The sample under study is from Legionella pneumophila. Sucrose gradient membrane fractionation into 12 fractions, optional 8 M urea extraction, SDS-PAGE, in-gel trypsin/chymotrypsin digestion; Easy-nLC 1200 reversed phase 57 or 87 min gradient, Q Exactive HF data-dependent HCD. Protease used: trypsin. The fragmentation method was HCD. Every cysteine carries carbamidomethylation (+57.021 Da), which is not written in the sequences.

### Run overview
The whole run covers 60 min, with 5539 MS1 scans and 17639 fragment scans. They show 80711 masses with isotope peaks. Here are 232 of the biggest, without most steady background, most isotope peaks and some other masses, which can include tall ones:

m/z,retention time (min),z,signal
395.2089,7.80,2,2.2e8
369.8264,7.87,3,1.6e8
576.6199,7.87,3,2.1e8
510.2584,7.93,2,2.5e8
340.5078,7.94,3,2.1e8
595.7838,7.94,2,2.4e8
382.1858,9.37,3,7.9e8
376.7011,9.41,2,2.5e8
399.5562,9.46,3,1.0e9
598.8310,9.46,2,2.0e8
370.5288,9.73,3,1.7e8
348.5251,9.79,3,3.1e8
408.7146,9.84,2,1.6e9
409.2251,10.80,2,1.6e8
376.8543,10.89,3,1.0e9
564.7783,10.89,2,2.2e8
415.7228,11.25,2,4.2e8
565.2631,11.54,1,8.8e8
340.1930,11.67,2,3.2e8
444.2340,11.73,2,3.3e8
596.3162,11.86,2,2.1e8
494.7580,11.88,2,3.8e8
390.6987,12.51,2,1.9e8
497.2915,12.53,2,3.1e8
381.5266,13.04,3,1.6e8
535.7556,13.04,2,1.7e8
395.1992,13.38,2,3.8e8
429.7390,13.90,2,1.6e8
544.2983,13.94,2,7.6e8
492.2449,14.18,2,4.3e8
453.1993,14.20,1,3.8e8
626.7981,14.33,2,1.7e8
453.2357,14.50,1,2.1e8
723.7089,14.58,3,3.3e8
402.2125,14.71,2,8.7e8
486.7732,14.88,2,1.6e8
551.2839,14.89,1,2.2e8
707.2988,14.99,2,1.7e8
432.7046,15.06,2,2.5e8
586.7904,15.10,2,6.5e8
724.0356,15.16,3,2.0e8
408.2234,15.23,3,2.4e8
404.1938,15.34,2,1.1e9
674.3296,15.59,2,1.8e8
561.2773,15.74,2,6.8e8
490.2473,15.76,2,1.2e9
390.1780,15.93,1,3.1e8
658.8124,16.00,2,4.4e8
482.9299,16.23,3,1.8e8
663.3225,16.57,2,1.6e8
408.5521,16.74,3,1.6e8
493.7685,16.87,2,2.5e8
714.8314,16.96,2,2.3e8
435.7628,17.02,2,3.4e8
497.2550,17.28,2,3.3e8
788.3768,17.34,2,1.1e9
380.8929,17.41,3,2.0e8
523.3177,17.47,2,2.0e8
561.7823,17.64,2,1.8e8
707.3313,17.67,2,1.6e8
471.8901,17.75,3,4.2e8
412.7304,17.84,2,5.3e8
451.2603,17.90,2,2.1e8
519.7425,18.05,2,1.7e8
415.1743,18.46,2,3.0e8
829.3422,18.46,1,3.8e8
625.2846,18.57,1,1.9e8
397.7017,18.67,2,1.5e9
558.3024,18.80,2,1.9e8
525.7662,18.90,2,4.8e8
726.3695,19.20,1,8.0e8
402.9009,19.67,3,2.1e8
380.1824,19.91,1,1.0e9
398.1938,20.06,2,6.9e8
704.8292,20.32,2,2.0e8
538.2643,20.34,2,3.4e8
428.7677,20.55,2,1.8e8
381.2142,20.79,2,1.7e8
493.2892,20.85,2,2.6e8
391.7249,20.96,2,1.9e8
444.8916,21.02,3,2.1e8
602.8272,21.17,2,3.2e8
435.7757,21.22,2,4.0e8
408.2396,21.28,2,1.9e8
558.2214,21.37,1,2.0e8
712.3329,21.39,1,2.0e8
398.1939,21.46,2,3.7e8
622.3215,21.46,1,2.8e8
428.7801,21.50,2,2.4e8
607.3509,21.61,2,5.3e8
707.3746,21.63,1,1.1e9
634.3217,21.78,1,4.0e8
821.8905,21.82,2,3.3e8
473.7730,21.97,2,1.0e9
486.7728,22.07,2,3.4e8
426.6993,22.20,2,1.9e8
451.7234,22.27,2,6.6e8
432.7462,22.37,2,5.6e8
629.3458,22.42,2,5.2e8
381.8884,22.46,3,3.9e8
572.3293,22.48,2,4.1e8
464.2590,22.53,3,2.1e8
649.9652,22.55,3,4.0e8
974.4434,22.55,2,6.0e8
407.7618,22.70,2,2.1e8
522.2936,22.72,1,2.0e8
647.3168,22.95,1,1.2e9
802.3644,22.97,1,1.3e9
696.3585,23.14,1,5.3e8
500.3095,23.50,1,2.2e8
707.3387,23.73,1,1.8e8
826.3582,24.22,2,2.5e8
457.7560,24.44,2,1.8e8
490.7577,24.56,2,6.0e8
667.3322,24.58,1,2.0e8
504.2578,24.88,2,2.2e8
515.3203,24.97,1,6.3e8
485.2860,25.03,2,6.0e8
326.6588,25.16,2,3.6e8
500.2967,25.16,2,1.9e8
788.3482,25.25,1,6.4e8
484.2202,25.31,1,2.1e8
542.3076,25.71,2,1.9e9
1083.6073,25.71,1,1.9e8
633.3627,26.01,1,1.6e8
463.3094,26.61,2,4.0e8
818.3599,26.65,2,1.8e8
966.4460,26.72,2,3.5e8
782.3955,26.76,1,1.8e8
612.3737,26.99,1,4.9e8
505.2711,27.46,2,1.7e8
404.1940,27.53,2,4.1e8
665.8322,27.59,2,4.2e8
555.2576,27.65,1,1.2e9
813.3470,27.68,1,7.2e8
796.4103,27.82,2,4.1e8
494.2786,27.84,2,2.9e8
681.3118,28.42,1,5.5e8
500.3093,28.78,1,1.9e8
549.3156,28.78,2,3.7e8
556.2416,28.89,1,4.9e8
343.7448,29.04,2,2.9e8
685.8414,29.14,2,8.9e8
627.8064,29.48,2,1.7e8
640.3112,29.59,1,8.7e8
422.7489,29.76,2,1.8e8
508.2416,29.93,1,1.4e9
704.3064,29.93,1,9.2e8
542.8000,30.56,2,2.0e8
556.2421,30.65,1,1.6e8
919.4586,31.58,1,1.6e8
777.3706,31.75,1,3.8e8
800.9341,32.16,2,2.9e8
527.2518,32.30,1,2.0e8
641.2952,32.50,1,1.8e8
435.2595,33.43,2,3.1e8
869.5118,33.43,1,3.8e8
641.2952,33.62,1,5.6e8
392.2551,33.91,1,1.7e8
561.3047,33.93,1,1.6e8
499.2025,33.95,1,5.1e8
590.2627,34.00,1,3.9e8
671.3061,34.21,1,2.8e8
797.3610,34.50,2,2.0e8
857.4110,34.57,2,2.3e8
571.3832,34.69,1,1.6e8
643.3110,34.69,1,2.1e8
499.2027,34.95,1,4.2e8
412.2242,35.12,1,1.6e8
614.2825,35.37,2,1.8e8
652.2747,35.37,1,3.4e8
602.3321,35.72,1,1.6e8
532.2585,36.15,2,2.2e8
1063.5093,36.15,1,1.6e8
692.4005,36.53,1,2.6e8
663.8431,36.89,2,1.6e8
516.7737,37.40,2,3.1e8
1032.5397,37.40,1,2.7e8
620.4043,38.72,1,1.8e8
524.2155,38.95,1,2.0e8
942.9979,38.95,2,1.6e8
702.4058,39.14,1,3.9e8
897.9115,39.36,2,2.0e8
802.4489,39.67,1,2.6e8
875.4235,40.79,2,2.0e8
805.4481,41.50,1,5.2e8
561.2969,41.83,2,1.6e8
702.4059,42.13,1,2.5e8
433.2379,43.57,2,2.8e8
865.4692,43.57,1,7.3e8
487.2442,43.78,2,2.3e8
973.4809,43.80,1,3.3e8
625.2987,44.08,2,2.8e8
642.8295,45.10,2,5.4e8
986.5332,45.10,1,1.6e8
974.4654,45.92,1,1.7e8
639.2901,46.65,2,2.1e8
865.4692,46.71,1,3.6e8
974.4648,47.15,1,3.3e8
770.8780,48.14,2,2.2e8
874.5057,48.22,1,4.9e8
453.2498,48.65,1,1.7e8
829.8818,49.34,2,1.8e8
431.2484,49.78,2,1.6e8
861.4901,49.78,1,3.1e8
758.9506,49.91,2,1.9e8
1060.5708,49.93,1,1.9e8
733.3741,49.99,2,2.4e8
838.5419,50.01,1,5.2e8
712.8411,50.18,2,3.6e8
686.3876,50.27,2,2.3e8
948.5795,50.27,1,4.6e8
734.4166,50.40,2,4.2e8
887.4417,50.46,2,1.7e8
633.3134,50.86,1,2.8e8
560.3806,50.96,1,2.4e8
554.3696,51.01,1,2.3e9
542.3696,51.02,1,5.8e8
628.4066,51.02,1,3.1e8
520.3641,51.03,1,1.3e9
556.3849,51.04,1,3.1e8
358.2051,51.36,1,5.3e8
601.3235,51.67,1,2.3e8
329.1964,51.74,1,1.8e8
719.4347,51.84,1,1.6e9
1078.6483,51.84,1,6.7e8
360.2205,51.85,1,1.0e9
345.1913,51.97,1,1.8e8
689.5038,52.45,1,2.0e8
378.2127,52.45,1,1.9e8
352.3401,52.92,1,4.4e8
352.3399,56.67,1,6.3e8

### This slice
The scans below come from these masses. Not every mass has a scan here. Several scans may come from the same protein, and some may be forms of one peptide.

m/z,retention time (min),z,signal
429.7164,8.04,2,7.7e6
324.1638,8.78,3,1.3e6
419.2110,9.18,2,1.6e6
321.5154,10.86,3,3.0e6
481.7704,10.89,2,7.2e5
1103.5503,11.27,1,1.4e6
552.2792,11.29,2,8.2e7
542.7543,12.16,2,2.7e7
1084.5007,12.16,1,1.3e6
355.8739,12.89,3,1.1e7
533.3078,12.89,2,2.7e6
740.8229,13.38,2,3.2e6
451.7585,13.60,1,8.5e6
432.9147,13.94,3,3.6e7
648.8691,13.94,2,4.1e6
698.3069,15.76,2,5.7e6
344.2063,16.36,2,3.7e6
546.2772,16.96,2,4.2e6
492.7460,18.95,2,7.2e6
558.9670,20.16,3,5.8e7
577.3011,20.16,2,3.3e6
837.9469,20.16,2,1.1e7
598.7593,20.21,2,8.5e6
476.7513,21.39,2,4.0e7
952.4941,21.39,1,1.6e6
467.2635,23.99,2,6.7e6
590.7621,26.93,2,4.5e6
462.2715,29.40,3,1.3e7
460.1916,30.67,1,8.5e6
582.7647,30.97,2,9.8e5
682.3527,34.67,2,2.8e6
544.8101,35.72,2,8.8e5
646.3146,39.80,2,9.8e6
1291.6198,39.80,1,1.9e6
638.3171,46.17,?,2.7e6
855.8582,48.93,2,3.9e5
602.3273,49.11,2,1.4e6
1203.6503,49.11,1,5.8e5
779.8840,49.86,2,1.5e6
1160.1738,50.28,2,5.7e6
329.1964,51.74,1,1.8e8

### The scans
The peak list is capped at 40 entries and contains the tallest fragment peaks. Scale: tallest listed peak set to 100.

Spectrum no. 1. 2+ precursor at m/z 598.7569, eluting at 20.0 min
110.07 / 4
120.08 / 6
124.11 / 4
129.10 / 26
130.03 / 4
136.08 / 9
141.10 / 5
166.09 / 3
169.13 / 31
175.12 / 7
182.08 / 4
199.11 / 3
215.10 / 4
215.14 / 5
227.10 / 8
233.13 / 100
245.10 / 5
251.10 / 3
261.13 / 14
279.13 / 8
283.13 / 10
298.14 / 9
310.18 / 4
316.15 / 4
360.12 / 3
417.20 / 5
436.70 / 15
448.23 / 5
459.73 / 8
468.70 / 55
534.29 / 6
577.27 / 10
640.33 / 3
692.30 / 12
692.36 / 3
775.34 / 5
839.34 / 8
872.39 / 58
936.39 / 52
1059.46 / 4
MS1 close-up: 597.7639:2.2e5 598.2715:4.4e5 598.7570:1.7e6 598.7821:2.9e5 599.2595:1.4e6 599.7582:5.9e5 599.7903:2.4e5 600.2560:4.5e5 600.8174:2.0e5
Best match: M[Oxidation]LPM[Oxidation]DESWR [firm, 99%]
Source protein: Outer membrane protein assembly factor BamD (comL, A0A128QRY2)
Fragment annotation: {"y1+": 175.12, "y3+": 448.23, "y4+": 577.27, "y5+": 692.30, "y6+": 839.34, "y7+": 936.39, "y7++": 468.70, "b2+": 261.13, "y6-CH4SO+": 775.34, "y7-CH4SO+": 872.39, "y7-CH4SO++": 436.70, "a2+": 233.13, "int(PM[Oxidation])": 245.10, "int(PM[Oxidation]D)": 360.12}

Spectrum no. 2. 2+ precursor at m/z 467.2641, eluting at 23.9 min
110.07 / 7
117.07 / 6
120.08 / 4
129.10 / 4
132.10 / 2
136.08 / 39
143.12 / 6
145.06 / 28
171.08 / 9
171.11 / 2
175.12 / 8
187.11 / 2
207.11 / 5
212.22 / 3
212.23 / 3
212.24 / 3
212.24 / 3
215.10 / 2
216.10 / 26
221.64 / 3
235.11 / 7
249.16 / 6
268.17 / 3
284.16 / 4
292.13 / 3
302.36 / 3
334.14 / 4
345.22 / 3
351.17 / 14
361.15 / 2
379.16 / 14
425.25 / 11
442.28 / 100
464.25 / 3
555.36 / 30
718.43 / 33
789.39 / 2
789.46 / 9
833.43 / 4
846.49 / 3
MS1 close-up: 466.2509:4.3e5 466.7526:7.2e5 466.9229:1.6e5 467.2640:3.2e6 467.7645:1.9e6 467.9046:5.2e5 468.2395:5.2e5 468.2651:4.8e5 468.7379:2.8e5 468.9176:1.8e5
Best match: SGAYIPGIR [firm, 99%]
Source protein: Protein translocase subunit SecY (secY, A0A2S6FBB3)
Fragment annotation: {"y1+": 175.12, "y3+": 345.22, "y4+": 442.28, "y4++": 221.64, "y5+": 555.36, "y6+": 718.43, "y7+": 789.46, "y8+": 846.49, "b2+": 145.06, "b3+": 216.10, "b4+": 379.16, "y4-NH3+": 425.25, "b4-H2O+": 361.15, "a2+": 117.07, "a4+": 351.17, "int(GI-CO)": 143.12, "int(GI)": 171.11, "int(AY-CO)": 207.11, "int(AY)": 235.11, "int(IPG)": 268.17, "int(GAY)": 292.13, "Imm-Y": 136.08}

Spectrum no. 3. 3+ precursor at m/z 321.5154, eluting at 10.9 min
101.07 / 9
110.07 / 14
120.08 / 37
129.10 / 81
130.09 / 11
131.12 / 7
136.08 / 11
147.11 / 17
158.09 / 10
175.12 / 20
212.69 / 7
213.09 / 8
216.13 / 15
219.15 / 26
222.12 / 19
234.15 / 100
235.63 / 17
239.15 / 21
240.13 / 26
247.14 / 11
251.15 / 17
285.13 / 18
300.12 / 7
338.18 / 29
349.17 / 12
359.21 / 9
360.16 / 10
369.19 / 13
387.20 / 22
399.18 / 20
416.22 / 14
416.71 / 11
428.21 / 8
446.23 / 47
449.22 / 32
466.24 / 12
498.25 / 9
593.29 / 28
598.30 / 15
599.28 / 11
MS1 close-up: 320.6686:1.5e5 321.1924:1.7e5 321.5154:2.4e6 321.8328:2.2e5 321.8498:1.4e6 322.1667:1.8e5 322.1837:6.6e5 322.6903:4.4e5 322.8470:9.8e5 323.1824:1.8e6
Best match: IQKFPDSK [firm, 99%]
Source protein: Outer membrane protein assembly factor BamD (comL, A0A128QRY2)
Fragment annotation: {"y1+": 147.11, "y2+": 234.15, "y3+": 349.17, "y4+": 446.23, "y5+": 593.29, "y1-H2O+": 129.10, "y1-NH3+": 130.09, "y2-H2O+": 216.13, "y4-H2O+": 428.21, "y7-H2O++": 416.22, "y7-NH3++": 416.71, "int(PDS)": 300.12, "int(FPD)": 360.16, "Imm-Q": 101.07, "Imm-F": 120.08}

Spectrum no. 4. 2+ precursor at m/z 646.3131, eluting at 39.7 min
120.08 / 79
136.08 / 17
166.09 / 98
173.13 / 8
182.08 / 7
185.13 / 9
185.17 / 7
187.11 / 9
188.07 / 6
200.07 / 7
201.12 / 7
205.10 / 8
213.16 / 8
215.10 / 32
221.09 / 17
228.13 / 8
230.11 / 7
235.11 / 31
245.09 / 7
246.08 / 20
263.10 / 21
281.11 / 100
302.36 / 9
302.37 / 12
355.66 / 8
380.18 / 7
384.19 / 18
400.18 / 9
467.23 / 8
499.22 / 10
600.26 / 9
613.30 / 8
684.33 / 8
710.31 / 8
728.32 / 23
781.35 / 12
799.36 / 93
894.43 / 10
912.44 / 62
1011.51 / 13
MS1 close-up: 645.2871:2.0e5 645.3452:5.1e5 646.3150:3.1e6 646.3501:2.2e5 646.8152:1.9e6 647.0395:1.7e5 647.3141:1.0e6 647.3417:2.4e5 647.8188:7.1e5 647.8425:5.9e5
Best match: DPGTQTQALVDF [firm, 99%]
Source protein: Outer membrane protein assembly factor BamD (comL, A0A128QRY2)
Fragment annotation: {"y1+": 166.09, "y2+": 281.11, "y3+": 380.18, "b5+": 499.22, "b6+": 600.26, "b7+": 728.32, "b8+": 799.36, "b9+": 912.44, "b10+": 1011.51, "y2-H2O+": 263.10, "b7-H2O+": 710.31, "b8-H2O+": 781.35, "b9-H2O+": 894.43, "int(AL)": 185.13, "int(LV-CO)": 185.17, "int(VD-CO)": 187.11, "int(LV)": 213.16, "int(VD)": 215.10, "int(TQ)": 230.11, "int(PGTQ)": 384.19, "int(PGTQTQ)": 613.30, "Imm-F": 120.08}

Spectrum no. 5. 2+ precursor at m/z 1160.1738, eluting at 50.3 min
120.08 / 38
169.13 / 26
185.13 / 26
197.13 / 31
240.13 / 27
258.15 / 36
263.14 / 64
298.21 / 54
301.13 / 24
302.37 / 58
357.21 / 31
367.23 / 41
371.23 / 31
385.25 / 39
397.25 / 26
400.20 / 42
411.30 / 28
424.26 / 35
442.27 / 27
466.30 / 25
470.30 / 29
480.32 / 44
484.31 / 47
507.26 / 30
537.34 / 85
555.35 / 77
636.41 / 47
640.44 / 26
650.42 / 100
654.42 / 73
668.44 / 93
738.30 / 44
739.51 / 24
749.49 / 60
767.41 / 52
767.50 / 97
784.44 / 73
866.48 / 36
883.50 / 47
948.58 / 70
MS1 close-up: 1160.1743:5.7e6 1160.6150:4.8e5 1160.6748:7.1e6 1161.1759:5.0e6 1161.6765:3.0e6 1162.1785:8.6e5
Best match: SLILQ[Deamidated]ELLRLVSSISPFKM[Oxidation]K [speculative, 25%]; SLILQELLRLVSSISPFKM[Oxidation]K selected as M+1 [speculative, 15%]
Source protein: Dot/Icm T4SS effector v-ATPase inhibitor SidK (sidK, A0AAN5T094), if the peptide is right
Fragment annotation, taking the likeliest candidate: {"y7+": 866.48, "Imm-F": 120.08}

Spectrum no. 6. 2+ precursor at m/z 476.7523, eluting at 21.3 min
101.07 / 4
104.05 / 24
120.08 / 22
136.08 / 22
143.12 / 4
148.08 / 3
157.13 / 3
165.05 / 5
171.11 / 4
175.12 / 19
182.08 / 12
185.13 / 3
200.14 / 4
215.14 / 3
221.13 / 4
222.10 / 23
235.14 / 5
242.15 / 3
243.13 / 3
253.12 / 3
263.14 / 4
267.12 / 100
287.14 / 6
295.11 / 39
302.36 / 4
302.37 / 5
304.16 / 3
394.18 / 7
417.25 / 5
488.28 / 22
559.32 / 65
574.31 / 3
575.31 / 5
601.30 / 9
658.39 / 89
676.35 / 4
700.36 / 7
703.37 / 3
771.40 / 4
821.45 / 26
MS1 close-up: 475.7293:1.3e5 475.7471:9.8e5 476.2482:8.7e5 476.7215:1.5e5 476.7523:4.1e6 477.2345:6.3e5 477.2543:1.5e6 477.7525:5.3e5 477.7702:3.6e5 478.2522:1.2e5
Best match: MYVAAIER [firm, 99%]
Source protein: Outer membrane protein assembly factor BamD (comL, A0A128QRY2)
Fragment annotation: {"y1+": 175.12, "y2+": 304.16, "y3+": 417.25, "y4+": 488.28, "y5+": 559.32, "y6+": 658.39, "y7+": 821.45, "b2+": 295.11, "b3+": 394.18, "y2-NH3+": 287.14, "a2+": 267.12, "int(VA-CO)": 143.12, "int(AI-CO)": 157.13, "int(VA)": 171.11, "int(AI)": 185.13, "int(IE-CO)": 215.14, "int(YV-CO)": 235.14, "int(VAA)": 242.15, "int(IE)": 243.13, "int(YV)": 263.14, "Imm-M": 104.05, "Imm-Y": 136.08}

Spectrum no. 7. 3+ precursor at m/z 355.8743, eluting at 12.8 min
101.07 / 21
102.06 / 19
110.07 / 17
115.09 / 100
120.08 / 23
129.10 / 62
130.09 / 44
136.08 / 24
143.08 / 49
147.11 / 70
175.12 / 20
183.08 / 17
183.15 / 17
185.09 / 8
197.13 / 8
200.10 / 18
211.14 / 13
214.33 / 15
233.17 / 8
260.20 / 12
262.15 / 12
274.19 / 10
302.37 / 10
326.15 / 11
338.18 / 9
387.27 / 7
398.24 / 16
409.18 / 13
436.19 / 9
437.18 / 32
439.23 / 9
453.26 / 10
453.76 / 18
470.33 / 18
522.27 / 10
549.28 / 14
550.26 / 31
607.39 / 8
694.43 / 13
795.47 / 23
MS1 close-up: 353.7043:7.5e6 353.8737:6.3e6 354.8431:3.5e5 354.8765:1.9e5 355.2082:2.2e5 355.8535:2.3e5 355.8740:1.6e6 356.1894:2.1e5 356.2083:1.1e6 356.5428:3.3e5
Best match: AAQTSHLPLK [firm, 99%]
Source protein: Protein translocase subunit SecY (secY, A0A2S6FBB3)
Fragment annotation: {"y1+": 147.11, "y2+": 260.20, "y4+": 470.33, "y5+": 607.39, "y6+": 694.43, "y7+": 795.47, "y7++": 398.24, "b2+": 143.08, "y1-H2O+": 129.10, "y1-NH3+": 130.09, "y8-H2O++": 453.26, "y8-NH3++": 453.76, "a2+": 115.09, "int(LP-CO)": 183.15, "int(AQ)": 200.10, "int(LP)": 211.14, "int(TSH)": 326.15, "int(SHL)": 338.18, "int(TSHL)": 439.23, "Imm-Q": 101.07, "Imm-H": 110.07}

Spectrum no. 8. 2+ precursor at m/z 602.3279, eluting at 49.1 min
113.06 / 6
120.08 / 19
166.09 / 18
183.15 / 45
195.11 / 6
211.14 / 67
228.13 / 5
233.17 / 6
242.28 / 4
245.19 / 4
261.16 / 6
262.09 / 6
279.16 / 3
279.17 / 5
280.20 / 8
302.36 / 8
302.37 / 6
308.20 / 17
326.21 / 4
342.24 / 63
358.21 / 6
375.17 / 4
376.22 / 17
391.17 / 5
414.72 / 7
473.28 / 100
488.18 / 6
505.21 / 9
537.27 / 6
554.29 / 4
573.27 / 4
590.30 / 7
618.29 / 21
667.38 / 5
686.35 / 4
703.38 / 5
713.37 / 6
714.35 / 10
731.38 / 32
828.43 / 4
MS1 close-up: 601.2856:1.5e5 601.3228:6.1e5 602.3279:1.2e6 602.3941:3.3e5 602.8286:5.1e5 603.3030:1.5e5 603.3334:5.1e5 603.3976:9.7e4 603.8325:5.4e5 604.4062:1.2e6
Best match: INM[Oxidation]SGVIPPIF [firm, 99%]
Source protein: Protein translocase subunit SecY (secY, A0A2S6FBB3)
Fragment annotation: {"y1+": 166.09, "y2+": 279.17, "y3+": 376.22, "y4+": 473.28, "b2+": 228.13, "b3+": 375.17, "b6+": 618.29, "b7+": 731.38, "b8+": 828.43, "y2-H2O+": 261.16, "y3-H2O+": 358.21, "b6-CH4SO+": 554.29, "b7-CH4SO+": 667.38, "b7-H2O+": 713.37, "b7-NH3+": 714.35, "a6+": 590.30, "a7+": 703.38, "int(IP-CO)": 183.15, "int(PP)": 195.11, "int(IP)": 211.14, "int(NM[Oxidation])": 262.09, "int(IPP)": 308.20, "int(M[Oxidation]SGV)": 391.17, "Imm-F": 120.08}

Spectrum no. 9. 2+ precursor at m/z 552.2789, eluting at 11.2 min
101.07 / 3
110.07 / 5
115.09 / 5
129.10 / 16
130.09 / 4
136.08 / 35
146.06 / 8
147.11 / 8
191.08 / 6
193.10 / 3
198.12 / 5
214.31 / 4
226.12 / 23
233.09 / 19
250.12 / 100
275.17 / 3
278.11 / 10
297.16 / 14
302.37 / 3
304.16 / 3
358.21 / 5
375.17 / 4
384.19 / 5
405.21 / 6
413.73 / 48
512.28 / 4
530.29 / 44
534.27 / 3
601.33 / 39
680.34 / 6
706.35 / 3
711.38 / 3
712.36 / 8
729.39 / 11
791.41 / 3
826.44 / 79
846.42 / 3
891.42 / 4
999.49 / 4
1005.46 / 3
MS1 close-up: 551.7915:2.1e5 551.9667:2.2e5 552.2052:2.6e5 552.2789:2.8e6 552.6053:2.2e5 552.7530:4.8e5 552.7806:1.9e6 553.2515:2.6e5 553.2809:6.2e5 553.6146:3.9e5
Best match: NYPQAPSAQK [firm, 99%]
Source protein: Outer membrane protein assembly factor BamD (comL, A0A128QRY2)
Fragment annotation: {"y1+": 147.11, "y2+": 275.17, "y5+": 530.29, "y6+": 601.33, "y7+": 729.39, "y8+": 826.44, "y8++": 413.73, "b2+": 278.11, "b3+": 375.17, "y1-H2O+": 129.10, "y1-NH3+": 130.09, "y5-H2O+": 512.28, "y7-H2O+": 711.38, "y7-NH3+": 712.36, "y8-NH3++": 405.21, "a2+": 250.12, "int(PQ-CO)": 198.12, "int(PQ)": 226.12, "int(PQA)": 297.16, "int(QAPS)": 384.19, "Imm-Q": 101.07, "Imm-Y": 136.08}

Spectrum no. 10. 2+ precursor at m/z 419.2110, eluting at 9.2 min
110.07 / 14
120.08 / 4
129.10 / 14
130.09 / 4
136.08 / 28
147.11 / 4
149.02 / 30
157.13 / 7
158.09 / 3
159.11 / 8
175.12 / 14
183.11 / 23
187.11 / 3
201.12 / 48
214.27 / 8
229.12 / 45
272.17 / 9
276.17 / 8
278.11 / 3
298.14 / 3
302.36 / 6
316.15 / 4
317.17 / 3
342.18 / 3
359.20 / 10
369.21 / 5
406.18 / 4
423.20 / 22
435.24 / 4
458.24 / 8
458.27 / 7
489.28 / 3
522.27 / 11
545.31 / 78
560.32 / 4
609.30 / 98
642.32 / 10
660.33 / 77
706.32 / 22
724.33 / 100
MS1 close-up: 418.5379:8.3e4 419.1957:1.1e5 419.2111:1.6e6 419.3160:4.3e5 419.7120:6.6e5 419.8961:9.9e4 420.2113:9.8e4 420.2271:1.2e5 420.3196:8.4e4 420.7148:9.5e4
Best match: IDSVM[Oxidation]TR [firm, 99%]
Source protein: Protein translocase subunit SecY (secY, A0A2S6FBB3)
Fragment annotation: {"y1+": 175.12, "y2+": 276.17, "y3+": 423.20, "y4+": 522.27, "y5+": 609.30, "y6+": 724.33, "b2+": 229.12, "b3+": 316.15, "y1-NH3+": 158.09, "y3-CH4SO+": 359.20, "y3-NH3+": 406.18, "y4-CH4SO+": 458.27, "y5-CH4SO+": 545.31, "y6-CH4SO+": 660.33, "y6-H2O+": 706.32, "b3-H2O+": 298.14, "a2+": 201.12, "int(SV-CO)": 159.11, "int(SV)": 187.11}

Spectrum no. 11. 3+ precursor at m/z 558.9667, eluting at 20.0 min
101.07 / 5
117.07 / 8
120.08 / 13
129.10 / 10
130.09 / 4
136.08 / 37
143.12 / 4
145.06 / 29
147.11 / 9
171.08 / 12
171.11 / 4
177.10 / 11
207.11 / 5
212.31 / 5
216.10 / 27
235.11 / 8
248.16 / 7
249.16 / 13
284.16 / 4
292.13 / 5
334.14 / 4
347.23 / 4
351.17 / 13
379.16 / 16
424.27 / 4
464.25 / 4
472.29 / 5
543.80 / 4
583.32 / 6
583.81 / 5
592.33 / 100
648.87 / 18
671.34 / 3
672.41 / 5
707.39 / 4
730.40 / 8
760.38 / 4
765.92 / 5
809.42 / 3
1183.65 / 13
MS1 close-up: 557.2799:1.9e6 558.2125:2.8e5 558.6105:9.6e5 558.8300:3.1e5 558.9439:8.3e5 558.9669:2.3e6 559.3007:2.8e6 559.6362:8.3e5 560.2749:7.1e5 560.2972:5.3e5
Against scan 2, the neutral mass is about 741.36 Da heavier. The peaks in common include that scan's b2+, b3+ and b4+. Moved by the same mass, divided by the ion's charge: that scan's y4+ to 1183.65 (y11+ here), y4++ to 592.33 (y11++ here).
Best match: SGAYIPGIRPGEQTTK [firm, 99%]
Source protein: Protein translocase subunit SecY (secY, A0A2S6FBB3)
Fragment annotation: {"y1+": 147.11, "y2+": 248.16, "y7+": 760.38, "y10++": 543.80, "y11+": 1183.65, "y11++": 592.33, "y12++": 648.87, "y13++": 730.40, "y14++": 765.92, "b2+": 145.06, "b3+": 216.10, "b4+": 379.16, "y1-H2O+": 129.10, "y1-NH3+": 130.09, "y11-H2O++": 583.32, "y11-NH3++": 583.81, "a2+": 117.07, "a4+": 351.17, "int(GI-CO)": 143.12, "int(GI)": 171.11, "int(AY-CO)": 207.11, "int(AY)": 235.11, "int(GAY)": 292.13, "int(PGIR)": 424.27, "Imm-Q": 101.07, "Imm-Y": 136.08}

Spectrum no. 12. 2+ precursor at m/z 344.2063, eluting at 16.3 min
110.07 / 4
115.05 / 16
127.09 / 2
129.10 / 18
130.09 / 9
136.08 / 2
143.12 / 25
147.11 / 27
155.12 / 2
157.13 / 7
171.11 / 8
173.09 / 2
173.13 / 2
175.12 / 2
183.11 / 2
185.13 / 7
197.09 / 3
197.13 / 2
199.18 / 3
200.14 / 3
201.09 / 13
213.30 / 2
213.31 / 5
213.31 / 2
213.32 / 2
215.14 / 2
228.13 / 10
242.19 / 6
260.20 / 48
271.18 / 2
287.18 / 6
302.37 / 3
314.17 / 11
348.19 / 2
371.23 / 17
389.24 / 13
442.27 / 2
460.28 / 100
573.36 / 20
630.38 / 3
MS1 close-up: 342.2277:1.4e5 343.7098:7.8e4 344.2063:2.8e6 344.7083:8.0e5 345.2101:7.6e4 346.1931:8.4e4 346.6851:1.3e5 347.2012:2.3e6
Best match: GGLAELK [firm, 99%]
Source protein: Protein translocase subunit SecY (secY, A0A2S6FBB3)
Fragment annotation: {"y1+": 147.11, "y2+": 260.20, "y3+": 389.24, "y4+": 460.28, "y5+": 573.36, "y5++": 287.18, "y6+": 630.38, "b2+": 115.05, "b3+": 228.13, "y1-H2O+": 129.10, "y1-NH3+": 130.09, "y2-H2O+": 242.19, "y3-H2O+": 371.23, "y4-H2O+": 442.27, "a3+": 200.14, "int(GL-CO)": 143.12, "int(LA-CO)": 157.13, "int(GL)": 171.11, "int(AE-CO)": 173.09, "int(LA)": 185.13, "int(AE)": 201.09, "int(LAE)": 314.17}

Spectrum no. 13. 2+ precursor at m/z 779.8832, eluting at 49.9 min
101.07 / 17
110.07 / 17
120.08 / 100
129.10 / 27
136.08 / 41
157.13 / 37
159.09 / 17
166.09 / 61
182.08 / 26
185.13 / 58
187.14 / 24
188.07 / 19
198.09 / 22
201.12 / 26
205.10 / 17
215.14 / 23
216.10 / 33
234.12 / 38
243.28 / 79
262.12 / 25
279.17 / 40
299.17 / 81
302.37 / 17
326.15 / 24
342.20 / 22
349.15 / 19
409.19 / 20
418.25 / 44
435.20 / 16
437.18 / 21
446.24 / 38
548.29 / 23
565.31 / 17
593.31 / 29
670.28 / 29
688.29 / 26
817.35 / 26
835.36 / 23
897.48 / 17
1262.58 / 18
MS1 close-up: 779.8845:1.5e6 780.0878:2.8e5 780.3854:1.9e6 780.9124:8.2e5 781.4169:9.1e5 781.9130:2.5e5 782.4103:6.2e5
Best match: LANFFSEQQNTIF [firm, 99%]
Source protein: Protein translocase subunit SecY (secY, A0A2S6FBB3)
Fragment annotation: {"y1+": 166.09, "y2+": 279.17, "b2+": 185.13, "b3+": 299.17, "b4+": 446.24, "b5+": 593.31, "b11-H2O+": 1262.58, "a2+": 157.13, "a4+": 418.25, "a5+": 565.31, "int(NFF)": 409.19, "Imm-Q": 101.07, "Imm-F": 120.08}

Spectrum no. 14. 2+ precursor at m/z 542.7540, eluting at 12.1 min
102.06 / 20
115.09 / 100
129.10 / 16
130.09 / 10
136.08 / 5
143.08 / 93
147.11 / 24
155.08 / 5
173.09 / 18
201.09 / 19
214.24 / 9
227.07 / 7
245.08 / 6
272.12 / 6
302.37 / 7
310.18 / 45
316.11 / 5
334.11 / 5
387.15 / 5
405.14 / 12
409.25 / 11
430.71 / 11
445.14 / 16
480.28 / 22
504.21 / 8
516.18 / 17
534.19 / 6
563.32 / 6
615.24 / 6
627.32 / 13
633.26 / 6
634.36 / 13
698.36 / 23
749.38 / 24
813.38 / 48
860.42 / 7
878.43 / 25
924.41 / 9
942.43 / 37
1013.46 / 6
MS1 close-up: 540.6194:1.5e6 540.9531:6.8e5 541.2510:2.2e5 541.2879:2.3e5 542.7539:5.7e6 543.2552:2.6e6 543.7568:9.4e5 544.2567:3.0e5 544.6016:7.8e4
Best match: AAEDAM[Oxidation]AVYK [firm, 99%]
Source protein: Outer membrane protein assembly factor BamD (comL, A0A128QRY2)
Fragment annotation: {"y1+": 147.11, "y2+": 310.18, "y3+": 409.25, "y4+": 480.28, "y5+": 627.32, "y6+": 698.36, "y7+": 813.38, "y8+": 942.43, "y9+": 1013.46, "b2+": 143.08, "b3+": 272.12, "b4+": 387.15, "y1-H2O+": 129.10, "y1-NH3+": 130.09, "y5-CH4SO+": 563.32, "y6-CH4SO+": 634.36, "y7-CH4SO+": 749.38, "y8-CH4SO+": 878.43, "y8-H2O+": 924.41, "a2+": 115.09, "int(AE-CO)": 173.09, "int(AE)": 201.09, "int(ED-H2O)": 227.07, "int(ED)": 245.08, "int(AED)": 316.11, "int(DAM[Oxidation])": 334.11, "int(DAM[Oxidation]A)": 405.14, "Imm-E": 102.06, "Imm-Y": 136.08}

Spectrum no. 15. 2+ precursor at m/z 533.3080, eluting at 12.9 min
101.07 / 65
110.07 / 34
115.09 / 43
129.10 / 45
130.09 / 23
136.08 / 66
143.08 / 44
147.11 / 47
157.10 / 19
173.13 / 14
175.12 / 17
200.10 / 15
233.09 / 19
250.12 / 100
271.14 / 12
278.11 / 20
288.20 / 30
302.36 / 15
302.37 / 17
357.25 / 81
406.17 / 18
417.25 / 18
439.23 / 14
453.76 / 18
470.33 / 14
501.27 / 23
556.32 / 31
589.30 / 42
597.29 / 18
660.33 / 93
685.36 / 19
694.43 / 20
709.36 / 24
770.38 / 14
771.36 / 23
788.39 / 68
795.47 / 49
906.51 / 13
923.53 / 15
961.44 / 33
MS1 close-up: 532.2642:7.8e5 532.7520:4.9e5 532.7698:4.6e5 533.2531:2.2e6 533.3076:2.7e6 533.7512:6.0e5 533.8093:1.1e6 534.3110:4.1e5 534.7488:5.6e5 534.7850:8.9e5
The same neutral mass as scan 7, in a different charge state and at about the same time. Shared peaks include scan 7's b2+, y1+, y4+, y6+ and y7+.
Best match: AAQTSHLPLK [firm, 99%]
Source protein: Protein translocase subunit SecY (secY, A0A2S6FBB3)
Fragment annotation: {"y1+": 147.11, "y3+": 357.25, "y4+": 470.33, "y6+": 694.43, "y7+": 795.47, "y8+": 923.53, "b2+": 143.08, "b3+": 271.14, "b7+": 709.36, "y1-H2O+": 129.10, "y1-NH3+": 130.09, "y8-NH3+": 906.51, "y8-NH3++": 453.76, "a2+": 115.09, "int(TSHL)": 439.23, "Imm-Q": 101.07, "Imm-H": 110.07}

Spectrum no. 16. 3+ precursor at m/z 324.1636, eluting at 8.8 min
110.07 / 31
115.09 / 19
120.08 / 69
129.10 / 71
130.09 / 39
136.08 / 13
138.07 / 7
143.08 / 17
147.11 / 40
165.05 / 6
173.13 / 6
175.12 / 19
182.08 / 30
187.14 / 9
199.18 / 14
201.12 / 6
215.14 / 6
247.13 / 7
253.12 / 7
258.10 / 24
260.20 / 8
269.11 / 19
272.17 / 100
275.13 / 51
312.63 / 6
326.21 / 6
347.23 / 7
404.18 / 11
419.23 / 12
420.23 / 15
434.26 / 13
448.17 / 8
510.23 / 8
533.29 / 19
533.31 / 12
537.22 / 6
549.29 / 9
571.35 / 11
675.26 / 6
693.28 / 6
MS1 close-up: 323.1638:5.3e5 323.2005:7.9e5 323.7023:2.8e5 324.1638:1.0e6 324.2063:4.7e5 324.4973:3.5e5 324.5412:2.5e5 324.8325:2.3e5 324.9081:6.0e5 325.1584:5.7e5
Best match: HHFDSSIK [firm, 99%]
Source protein: Porin family protein (JBJ86_06125, A0AAN5PF81)
Fragment annotation: {"y1+": 147.11, "y2+": 260.20, "y3+": 347.23, "y4+": 434.26, "y5+": 549.29, "b2+": 275.13, "b2++": 138.07, "b4+": 537.22, "b4++": 269.11, "b5++": 312.63, "y1-H2O+": 129.10, "y1-NH3+": 130.09, "b3-H2O+": 404.18, "b6-H2O+": 693.28, "a2+": 247.13, "int(SI-CO)": 173.13, "int(SI)": 201.12, "Imm-H": 110.07, "Imm-F": 120.08}

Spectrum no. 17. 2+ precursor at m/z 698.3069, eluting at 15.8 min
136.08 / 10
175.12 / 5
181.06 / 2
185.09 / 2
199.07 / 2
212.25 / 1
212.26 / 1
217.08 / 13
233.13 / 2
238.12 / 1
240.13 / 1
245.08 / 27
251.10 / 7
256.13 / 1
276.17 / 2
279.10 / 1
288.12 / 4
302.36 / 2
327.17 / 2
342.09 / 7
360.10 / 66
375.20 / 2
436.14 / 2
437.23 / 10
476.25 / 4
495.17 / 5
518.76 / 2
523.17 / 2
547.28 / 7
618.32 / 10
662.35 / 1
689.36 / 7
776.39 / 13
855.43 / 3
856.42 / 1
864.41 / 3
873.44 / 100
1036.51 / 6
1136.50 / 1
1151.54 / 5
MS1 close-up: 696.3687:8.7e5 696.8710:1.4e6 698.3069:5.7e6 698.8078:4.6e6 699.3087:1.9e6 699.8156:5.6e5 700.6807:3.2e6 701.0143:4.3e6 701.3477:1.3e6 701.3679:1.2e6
Best match: DEDYPSAAATAER [firm, 99%]
Source protein: Outer membrane protein assembly factor BamD (comL, A0A128QRY2)
Fragment annotation: {"y1+": 175.12, "y3+": 375.20, "y4+": 476.25, "y5+": 547.28, "y6+": 618.32, "y7+": 689.36, "y8+": 776.39, "y9+": 873.44, "y9++": 437.23, "y10+": 1036.51, "y10++": 518.76, "y11+": 1151.54, "b2+": 245.08, "b3+": 360.10, "b4+": 523.17, "y9-H2O+": 855.43, "y9-NH3+": 856.42, "b3-H2O+": 342.09, "a2+": 217.08, "a4+": 495.17, "int(PS)": 185.09, "int(PSA-H2O)": 238.12, "int(DY-CO)": 251.10, "int(PSA)": 256.13, "int(DY)": 279.10, "int(PSAA)": 327.17, "Imm-Y": 136.08}

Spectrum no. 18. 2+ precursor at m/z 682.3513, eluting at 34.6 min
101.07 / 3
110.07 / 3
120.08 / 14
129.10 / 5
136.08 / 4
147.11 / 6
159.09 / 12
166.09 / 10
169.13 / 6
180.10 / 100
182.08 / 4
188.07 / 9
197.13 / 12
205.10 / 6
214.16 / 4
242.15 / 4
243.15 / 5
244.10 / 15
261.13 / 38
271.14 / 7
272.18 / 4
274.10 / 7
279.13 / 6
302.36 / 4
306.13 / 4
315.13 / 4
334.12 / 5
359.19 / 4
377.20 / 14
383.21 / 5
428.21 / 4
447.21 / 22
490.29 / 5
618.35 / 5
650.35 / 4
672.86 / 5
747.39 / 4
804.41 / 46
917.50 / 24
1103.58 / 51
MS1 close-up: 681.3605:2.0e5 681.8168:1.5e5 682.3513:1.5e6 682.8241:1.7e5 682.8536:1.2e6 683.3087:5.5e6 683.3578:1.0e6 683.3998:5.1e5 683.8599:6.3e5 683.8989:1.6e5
Best match: LM[Oxidation]WLGEQITEK [firm, 99%]
Source protein: Protein translocase subunit SecY (secY, A0A2S6FBB3)
Fragment annotation: {"y1+": 147.11, "y3+": 377.20, "y4+": 490.29, "y5+": 618.35, "y6+": 747.39, "y7+": 804.41, "y8+": 917.50, "y9+": 1103.58, "b2+": 261.13, "b3+": 447.21, "y1-H2O+": 129.10, "y3-H2O+": 359.19, "b2-CH4SO+": 197.13, "b3-CH4SO+": 383.21, "parent-CH4SO++": 650.35, "int(QI-CO)": 214.16, "int(QI)": 242.15, "int(M[Oxidation]W-CO)": 306.13, "int(GEQ)": 315.13, "int(M[Oxidation]W)": 334.12, "int(LGEQ)": 428.21, "Imm-Q": 101.07, "Imm-W": 159.09}

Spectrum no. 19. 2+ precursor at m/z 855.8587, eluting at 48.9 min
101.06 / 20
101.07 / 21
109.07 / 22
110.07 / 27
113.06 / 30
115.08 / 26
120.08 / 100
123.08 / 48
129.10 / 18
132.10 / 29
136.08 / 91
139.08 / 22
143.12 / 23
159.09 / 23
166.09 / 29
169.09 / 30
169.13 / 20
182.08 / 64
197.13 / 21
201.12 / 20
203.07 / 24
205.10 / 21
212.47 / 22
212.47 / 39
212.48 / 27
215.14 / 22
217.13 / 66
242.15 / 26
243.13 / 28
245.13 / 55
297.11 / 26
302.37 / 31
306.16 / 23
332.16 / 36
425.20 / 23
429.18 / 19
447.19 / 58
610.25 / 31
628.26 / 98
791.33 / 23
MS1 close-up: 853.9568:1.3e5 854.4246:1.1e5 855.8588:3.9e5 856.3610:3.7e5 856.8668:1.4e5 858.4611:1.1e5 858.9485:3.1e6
Best match: QLEAMESMYPFSDY [fair, 80%]
Source protein: Outer membrane protein assembly factor BamD (comL, A0A128QRY2), if the peptide is right
Fragment annotation: {"y1+": 182.08, "y2+": 297.11, "y5+": 628.26, "y6+": 791.33, "b2+": 242.15, "y5-H2O+": 610.25, "b4-NH3+": 425.20, "a1+": 101.07, "int(PFS)": 332.16, "int(PFSD)": 447.19, "Imm-F": 120.08, "Imm-Y": 136.08}

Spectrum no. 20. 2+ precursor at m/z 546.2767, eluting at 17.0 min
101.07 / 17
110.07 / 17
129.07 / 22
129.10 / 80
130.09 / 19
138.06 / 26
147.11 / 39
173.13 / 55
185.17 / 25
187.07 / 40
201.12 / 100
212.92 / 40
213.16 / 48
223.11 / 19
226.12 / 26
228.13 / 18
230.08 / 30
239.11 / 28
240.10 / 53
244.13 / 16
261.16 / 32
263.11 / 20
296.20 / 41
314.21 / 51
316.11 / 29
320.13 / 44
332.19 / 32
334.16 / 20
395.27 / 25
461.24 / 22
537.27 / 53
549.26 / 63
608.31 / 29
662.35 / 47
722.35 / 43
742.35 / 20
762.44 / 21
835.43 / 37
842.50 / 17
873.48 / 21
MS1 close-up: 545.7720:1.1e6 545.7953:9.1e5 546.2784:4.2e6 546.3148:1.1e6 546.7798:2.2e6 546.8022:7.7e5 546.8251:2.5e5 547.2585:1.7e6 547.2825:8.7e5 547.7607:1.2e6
Best match: QQLNFEANK [firm, 99%]
Source protein: Porin family protein (JBJ86_06125, A0AAN5PF81)
Fragment annotation: {"y1+": 147.11, "y2+": 261.16, "y3+": 332.19, "y4+": 461.24, "y5+": 608.31, "y6+": 722.35, "y7+": 835.43, "y1-H2O+": 129.10, "y1-NH3+": 130.09, "y2-NH3+": 244.13, "b2-H2O+": 239.11, "b2-NH3+": 240.10, "b6-H2O+": 742.35, "a1+": 101.07, "parent-H2O++": 537.27}

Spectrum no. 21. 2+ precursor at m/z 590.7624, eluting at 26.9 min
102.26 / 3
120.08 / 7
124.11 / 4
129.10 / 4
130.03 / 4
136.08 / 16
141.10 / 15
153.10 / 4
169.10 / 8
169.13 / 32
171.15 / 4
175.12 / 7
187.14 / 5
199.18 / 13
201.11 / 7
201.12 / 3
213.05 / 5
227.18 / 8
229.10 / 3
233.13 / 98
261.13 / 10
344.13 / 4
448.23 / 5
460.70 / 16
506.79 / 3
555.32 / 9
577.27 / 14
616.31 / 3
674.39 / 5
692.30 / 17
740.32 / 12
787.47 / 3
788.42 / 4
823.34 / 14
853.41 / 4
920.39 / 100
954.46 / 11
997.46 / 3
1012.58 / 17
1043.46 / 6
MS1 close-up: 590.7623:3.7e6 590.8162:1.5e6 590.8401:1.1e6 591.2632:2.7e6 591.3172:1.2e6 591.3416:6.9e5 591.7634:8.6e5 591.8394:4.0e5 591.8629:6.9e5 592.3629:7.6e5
Compared with scan 1, the neutral mass is about 15.99 Da lighter. The peaks in common include that scan's b2+, y1+, y3+, y4+ and y5+. Moved by the same mass, divided by the ion's charge: scan 1's y6+ to 823.34, y7+ to 920.39, y7++ to 460.70.
Best match: M[Oxidation]LPMDESWR [firm, 99%]
Source protein: Outer membrane protein assembly factor BamD (comL, A0A128QRY2)
Fragment annotation: {"y1+": 175.12, "y3+": 448.23, "y4+": 577.27, "y5+": 692.30, "y6+": 823.34, "y7+": 920.39, "y7++": 460.70, "b2+": 261.13, "a2+": 233.13, "int(PM-CO)": 201.11, "int(PM)": 229.10, "int(PMD)": 344.13}

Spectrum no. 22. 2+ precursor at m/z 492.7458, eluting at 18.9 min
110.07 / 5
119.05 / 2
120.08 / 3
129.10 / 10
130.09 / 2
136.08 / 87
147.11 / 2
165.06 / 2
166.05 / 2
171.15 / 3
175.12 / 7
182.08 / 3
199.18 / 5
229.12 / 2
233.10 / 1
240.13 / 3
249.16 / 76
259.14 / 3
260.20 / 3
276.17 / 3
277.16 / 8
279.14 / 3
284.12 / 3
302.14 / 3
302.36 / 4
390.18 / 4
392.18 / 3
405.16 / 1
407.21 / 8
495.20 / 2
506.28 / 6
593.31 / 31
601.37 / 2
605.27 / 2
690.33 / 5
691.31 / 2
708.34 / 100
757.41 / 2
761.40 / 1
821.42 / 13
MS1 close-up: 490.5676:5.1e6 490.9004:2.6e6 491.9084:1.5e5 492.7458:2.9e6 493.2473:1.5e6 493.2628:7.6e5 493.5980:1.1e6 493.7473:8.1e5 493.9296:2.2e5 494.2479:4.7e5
Best match: YIDSVMTR [firm, 99%]
Source protein: Protein translocase subunit SecY (secY, A0A2S6FBB3)
Fragment annotation: {"y1+": 175.12, "y2+": 276.17, "y3+": 407.21, "y4+": 506.28, "y5+": 593.31, "y6+": 708.34, "y7+": 821.42, "b2+": 277.16, "b3+": 392.18, "y3-NH3+": 390.18, "y6-H2O+": 690.33, "b6-H2O+": 691.31, "a2+": 249.16, "int(ID)": 229.12, "int(MT)": 233.10, "int(DSV-H2O)": 284.12, "int(DSV)": 302.14, "Imm-Y": 136.08}

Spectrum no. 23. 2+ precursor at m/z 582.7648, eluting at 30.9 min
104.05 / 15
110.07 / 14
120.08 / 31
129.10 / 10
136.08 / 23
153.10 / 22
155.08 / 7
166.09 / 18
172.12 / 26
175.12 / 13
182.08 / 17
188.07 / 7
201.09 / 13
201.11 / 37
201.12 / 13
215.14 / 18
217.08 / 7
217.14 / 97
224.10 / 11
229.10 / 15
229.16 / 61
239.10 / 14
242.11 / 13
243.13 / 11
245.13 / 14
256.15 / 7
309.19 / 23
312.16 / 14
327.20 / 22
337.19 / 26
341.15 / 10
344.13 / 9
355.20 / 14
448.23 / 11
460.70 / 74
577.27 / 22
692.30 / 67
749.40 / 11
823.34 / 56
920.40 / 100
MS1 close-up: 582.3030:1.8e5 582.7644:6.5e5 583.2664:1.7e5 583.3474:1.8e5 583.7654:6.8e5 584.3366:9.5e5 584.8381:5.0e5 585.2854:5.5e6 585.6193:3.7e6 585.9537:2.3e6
Relative to scan 21, this peptide measures about 16.00 Da lighter. The peaks in common include scan 21's y1+, y3+, y4+, y5+, y6+, y7+ and y7++. Moved by the same mass: that scan's b2+ to 245.13.
Best match: MLPMDESWR [firm, 99%]
Source protein: Outer membrane protein assembly factor BamD (comL, A0A128QRY2)
Fragment annotation: {"y1+": 175.12, "y3+": 448.23, "y4+": 577.27, "y5+": 692.30, "y6+": 823.34, "y7+": 920.40, "y7++": 460.70, "b2+": 245.13, "a2+": 217.14, "int(PM-CO)": 201.11, "int(ES)": 217.08, "int(PM)": 229.10, "int(PMD)": 344.13, "Imm-M": 104.05}

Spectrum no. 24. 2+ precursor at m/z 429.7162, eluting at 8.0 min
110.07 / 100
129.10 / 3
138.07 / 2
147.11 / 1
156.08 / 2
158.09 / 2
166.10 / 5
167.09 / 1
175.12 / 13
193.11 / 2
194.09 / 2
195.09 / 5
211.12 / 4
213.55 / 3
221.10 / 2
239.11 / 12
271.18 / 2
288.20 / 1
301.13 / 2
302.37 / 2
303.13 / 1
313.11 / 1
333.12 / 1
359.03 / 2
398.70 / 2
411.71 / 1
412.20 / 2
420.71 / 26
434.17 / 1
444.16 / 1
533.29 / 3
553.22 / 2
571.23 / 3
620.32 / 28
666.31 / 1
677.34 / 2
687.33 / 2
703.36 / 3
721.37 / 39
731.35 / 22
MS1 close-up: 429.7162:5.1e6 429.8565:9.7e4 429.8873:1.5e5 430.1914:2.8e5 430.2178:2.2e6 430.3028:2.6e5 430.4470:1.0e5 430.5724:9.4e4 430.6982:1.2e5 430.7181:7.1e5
Best match: HTSNMIR [firm, 99%]
Source protein: Outer membrane protein assembly factor BamD (comL, A0A128QRY2)
Fragment annotation: {"y1+": 175.12, "y2+": 288.20, "y4+": 533.29, "y5+": 620.32, "y6+": 721.37, "b2+": 239.11, "b5+": 571.23, "y1-NH3+": 158.09, "y2-NH3+": 271.18, "y6-H2O+": 703.36, "b2-H2O+": 221.10, "b5-H2O+": 553.22, "b6-H2O+": 666.31, "a2+": 211.12, "parent-H2O++": 420.71, "int(TSN)": 303.13, "int(SNM)": 333.12, "int(TSNM)": 434.17, "Imm-H": 110.07}

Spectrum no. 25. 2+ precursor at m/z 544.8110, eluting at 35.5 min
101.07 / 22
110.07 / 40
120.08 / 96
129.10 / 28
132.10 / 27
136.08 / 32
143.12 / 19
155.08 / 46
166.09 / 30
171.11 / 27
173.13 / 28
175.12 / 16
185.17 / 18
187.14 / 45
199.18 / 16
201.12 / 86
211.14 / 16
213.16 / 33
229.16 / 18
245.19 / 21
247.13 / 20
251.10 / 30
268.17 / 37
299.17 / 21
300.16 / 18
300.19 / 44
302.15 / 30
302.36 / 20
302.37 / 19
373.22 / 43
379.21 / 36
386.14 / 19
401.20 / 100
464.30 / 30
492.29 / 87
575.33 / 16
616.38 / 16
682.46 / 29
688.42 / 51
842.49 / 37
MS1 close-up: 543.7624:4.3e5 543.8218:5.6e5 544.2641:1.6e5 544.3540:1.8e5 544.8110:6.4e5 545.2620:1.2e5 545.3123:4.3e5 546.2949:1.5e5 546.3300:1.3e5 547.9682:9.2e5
Best match: LGAHIPVPGLD [firm, 99%]
Source protein: Protein translocase subunit SecY (secY, A0A2S6FBB3)
Fragment annotation: {"y2+": 247.13, "y4+": 401.20, "b2+": 171.11, "b4+": 379.21, "b5+": 492.29, "b7+": 688.42, "b9+": 842.49, "a2+": 143.12, "a5+": 464.30, "int(PGL)": 268.17, "Imm-H": 110.07}

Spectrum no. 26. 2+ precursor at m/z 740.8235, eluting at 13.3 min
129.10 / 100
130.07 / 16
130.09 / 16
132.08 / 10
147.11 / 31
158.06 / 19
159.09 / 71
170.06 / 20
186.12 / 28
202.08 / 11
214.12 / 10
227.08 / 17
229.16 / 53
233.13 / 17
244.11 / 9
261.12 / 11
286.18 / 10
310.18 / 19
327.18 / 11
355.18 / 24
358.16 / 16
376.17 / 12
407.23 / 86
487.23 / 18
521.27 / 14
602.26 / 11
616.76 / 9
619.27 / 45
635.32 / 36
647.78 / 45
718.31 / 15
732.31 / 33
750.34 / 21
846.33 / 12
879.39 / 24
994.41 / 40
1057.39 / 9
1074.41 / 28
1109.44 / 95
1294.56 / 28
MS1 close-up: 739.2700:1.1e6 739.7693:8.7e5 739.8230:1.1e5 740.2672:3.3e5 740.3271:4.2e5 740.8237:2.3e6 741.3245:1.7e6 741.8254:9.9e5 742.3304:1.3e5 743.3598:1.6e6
Best match: WGKDDEDNNPYK [firm, 99%]
Source protein: Outer membrane protein assembly factor BamD (comL, A0A128QRY2)
Fragment annotation: {"y1+": 147.11, "y2+": 310.18, "y3+": 407.23, "y4+": 521.27, "y5+": 635.32, "y6+": 750.34, "y7+": 879.39, "y8+": 994.41, "y9+": 1109.44, "y10++": 619.27, "y11+": 1294.56, "y11++": 647.78, "b2+": 244.11, "b4+": 487.23, "b5+": 602.26, "b7+": 846.33, "b9+": 1074.41, "y1-H2O+": 129.10, "y1-NH3+": 130.09, "b3-NH3+": 355.18, "b9-NH3+": 1057.39, "parent-NH3++": 732.31, "int(GK)": 186.12, "int(PY-CO)": 233.13, "int(PY)": 261.12, "Imm-W": 159.09}

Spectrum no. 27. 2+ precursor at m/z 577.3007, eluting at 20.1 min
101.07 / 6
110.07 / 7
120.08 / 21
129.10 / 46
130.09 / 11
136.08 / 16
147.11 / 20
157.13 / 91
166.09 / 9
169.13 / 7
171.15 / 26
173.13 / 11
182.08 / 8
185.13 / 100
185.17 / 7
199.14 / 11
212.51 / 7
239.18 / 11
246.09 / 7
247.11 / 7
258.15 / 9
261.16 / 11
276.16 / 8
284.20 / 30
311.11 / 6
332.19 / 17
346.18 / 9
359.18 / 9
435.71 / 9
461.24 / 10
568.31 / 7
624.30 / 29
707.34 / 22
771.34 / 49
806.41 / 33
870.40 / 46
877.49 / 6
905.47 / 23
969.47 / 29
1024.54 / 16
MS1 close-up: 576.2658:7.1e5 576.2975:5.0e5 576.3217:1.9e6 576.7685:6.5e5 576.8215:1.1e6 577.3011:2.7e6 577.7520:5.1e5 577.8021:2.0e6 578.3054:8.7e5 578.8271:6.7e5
Best match: ALVVM[Oxidation]YEANK [firm, 99%]
Source protein: Outer membrane protein assembly factor BamD (comL, A0A128QRY2)
Fragment annotation: {"y1+": 147.11, "y2+": 261.16, "y3+": 332.19, "y4+": 461.24, "y5+": 624.30, "y6+": 771.34, "y7+": 870.40, "y7++": 435.71, "y8+": 969.47, "b2+": 185.13, "b3+": 284.20, "y1-H2O+": 129.10, "y1-NH3+": 130.09, "y6-CH4SO+": 707.34, "y7-CH4SO+": 806.41, "y8-CH4SO+": 905.47, "a2+": 157.13, "int(VV-CO)": 171.15, "int(VV)": 199.14, "int(VM[Oxidation])": 247.11, "int(M[Oxidation]Y)": 311.11, "int(VVM[Oxidation])": 346.18, "Imm-Y": 136.08}

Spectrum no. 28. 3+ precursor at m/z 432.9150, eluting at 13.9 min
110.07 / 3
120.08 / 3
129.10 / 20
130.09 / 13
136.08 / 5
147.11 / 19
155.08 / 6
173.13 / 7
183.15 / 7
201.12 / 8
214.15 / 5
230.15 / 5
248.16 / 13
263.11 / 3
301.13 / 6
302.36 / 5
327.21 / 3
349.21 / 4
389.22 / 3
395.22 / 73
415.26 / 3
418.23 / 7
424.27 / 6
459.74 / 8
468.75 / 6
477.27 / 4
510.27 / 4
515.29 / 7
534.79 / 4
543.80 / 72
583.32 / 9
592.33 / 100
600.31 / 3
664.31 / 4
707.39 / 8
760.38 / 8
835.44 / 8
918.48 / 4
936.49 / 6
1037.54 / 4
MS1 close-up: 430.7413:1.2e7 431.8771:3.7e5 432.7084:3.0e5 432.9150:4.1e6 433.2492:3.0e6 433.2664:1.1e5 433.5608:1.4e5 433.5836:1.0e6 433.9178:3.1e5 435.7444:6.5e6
Relative to scan 11, the neutral mass is about 378.16 Da lighter. Recurring here: that scan's y1+, y2+, y7+, y10++ and y11++.
Best match: IPGIRPGEQTTK [firm, 99%]
Source protein: Protein translocase subunit SecY (secY, A0A2S6FBB3)
Fragment annotation: {"y1+": 147.11, "y2+": 248.16, "y3+": 349.21, "y4+": 477.27, "y7+": 760.38, "y9++": 515.29, "y10++": 543.80, "y11++": 592.33, "y11+++": 395.22, "y1-H2O+": 129.10, "y1-NH3+": 130.09, "y2-H2O+": 230.15, "y10-H2O++": 534.79, "y11-H2O++": 583.32, "a2+": 183.15, "int(PG)": 155.08, "int(GIR)": 327.21, "int(PGIR)": 424.27}

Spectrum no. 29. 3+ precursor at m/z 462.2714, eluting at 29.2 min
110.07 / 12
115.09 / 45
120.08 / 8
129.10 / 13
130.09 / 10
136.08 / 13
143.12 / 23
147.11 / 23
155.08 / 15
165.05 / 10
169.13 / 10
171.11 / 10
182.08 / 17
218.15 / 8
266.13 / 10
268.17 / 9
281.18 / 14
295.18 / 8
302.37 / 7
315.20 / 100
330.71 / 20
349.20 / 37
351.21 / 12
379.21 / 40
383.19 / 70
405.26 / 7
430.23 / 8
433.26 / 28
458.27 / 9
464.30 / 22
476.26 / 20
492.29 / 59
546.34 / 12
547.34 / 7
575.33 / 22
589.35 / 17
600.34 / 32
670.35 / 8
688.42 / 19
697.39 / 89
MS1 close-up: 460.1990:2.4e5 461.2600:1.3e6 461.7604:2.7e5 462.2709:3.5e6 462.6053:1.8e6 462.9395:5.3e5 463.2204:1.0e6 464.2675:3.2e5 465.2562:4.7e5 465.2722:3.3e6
Against scan 25, the neutral mass is about 296.18 Da heavier. Recurring here: that scan's b2+, b4+, b5+ and b7+. Shifted by that mass: that scan's y4+ to 697.39 (y7+ here).
Best match: LGAHIPVPGLDPAK [firm, 99%]
Source protein: Protein translocase subunit SecY (secY, A0A2S6FBB3)
Fragment annotation: {"y1+": 147.11, "y2+": 218.15, "y3+": 315.20, "y4+": 430.23, "y6+": 600.34, "y7+": 697.39, "y7++": 349.20, "b2+": 171.11, "b4+": 379.21, "b5+": 492.29, "b6+": 589.35, "b6++": 295.18, "b7+": 688.42, "y1-H2O+": 129.10, "y1-NH3+": 130.09, "b12-H2O++": 575.33, "a2+": 143.12, "a4+": 351.21, "a5+": 464.30, "int(PG)": 155.08, "int(GAH)": 266.13, "int(PGL)": 268.17, "int(PGLD)": 383.19, "Imm-H": 110.07}

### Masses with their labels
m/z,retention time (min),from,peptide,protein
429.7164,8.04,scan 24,HTSNMIR,comL
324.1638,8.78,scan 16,HHFDSSIK,Porin family protein (A0AAN5PF81)
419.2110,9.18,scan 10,IDSVM[Oxidation]TR,secY
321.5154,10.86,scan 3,IQKFPDSK,comL
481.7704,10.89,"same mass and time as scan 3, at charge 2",IQKFPDSK,comL
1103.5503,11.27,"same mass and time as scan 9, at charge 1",NYPQAPSAQK,comL
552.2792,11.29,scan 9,NYPQAPSAQK,comL
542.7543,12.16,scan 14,AAEDAM[Oxidation]AVYK,comL
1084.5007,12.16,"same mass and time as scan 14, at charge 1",AAEDAM[Oxidation]AVYK,comL
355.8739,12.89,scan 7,AAQTSHLPLK,secY
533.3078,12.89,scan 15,AAQTSHLPLK,secY
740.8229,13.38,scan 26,WGKDDEDNNPYK,comL
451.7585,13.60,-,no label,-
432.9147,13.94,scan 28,IPGIRPGEQTTK,secY
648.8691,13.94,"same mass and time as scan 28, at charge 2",IPGIRPGEQTTK,secY
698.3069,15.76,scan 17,DEDYPSAAATAER,comL
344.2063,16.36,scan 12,GGLAELK,secY
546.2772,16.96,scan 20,QQLNFEANK,Porin family protein (A0AAN5PF81)
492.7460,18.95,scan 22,YIDSVMTR,secY
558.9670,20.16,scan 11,SGAYIPGIRPGEQTTK,secY
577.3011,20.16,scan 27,ALVVM[Oxidation]YEANK,comL
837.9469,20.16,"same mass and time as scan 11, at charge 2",SGAYIPGIRPGEQTTK,secY
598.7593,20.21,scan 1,M[Oxidation]LPM[Oxidation]DESWR,comL
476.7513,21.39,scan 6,MYVAAIER,comL
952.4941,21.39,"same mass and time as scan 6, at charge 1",MYVAAIER,comL
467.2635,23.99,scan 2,SGAYIPGIR,secY
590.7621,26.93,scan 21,M[Oxidation]LPMDESWR,comL
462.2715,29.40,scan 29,LGAHIPVPGLDPAK,secY
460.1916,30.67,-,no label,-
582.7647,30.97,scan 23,MLPMDESWR,comL
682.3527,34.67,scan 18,LM[Oxidation]WLGEQITEK,secY
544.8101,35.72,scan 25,LGAHIPVPGLD,secY
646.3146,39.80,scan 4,DPGTQTQALVDF,comL
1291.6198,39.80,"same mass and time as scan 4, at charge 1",DPGTQTQALVDF,comL
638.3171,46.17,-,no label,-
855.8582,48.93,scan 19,QLEAMESMYPFSDY (uncertain),"comL, if the peptide is right"
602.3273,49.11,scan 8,INM[Oxidation]SGVIPPIF,secY
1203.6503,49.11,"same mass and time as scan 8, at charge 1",INM[Oxidation]SGVIPPIF,secY
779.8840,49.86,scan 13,LANFFSEQQNTIF,secY
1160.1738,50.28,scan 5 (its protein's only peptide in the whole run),SLILQ[Deamidated]ELLRLVSSISPFKM[Oxidation]K (only a guess),"sidK, if the peptide is right (rests on one peptide)"
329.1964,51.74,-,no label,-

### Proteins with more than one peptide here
- Scans 1, 3, 4, 6, 9, 14, 17, 21, 23, 24, 26 and 27: 10 peptides of Outer membrane protein assembly factor BamD (comL, A0A128QRY2). These scans cover residues 22-33, 87-99, 132-152, 156-163, 195-202, 209-228, 235-244 and 248-254 of its 257 residues. Scan 19 may belong here too.
- Scans 2, 7, 8, 10, 11, 12, 13, 15, 18, 22, 25, 28 and 29: 12 peptides of Protein translocase subunit SecY (secY, A0A2S6FBB3). These scans cover residues 15-21, 36-62, 168-178, 256-276 and 346-369 of its 444 residues.
- Scans 16 and 20: 2 peptides of Porin family protein (JBJ86_06125, A0AAN5PF81). These scans cover residues 118-126 and 216-223 of its 281 residues.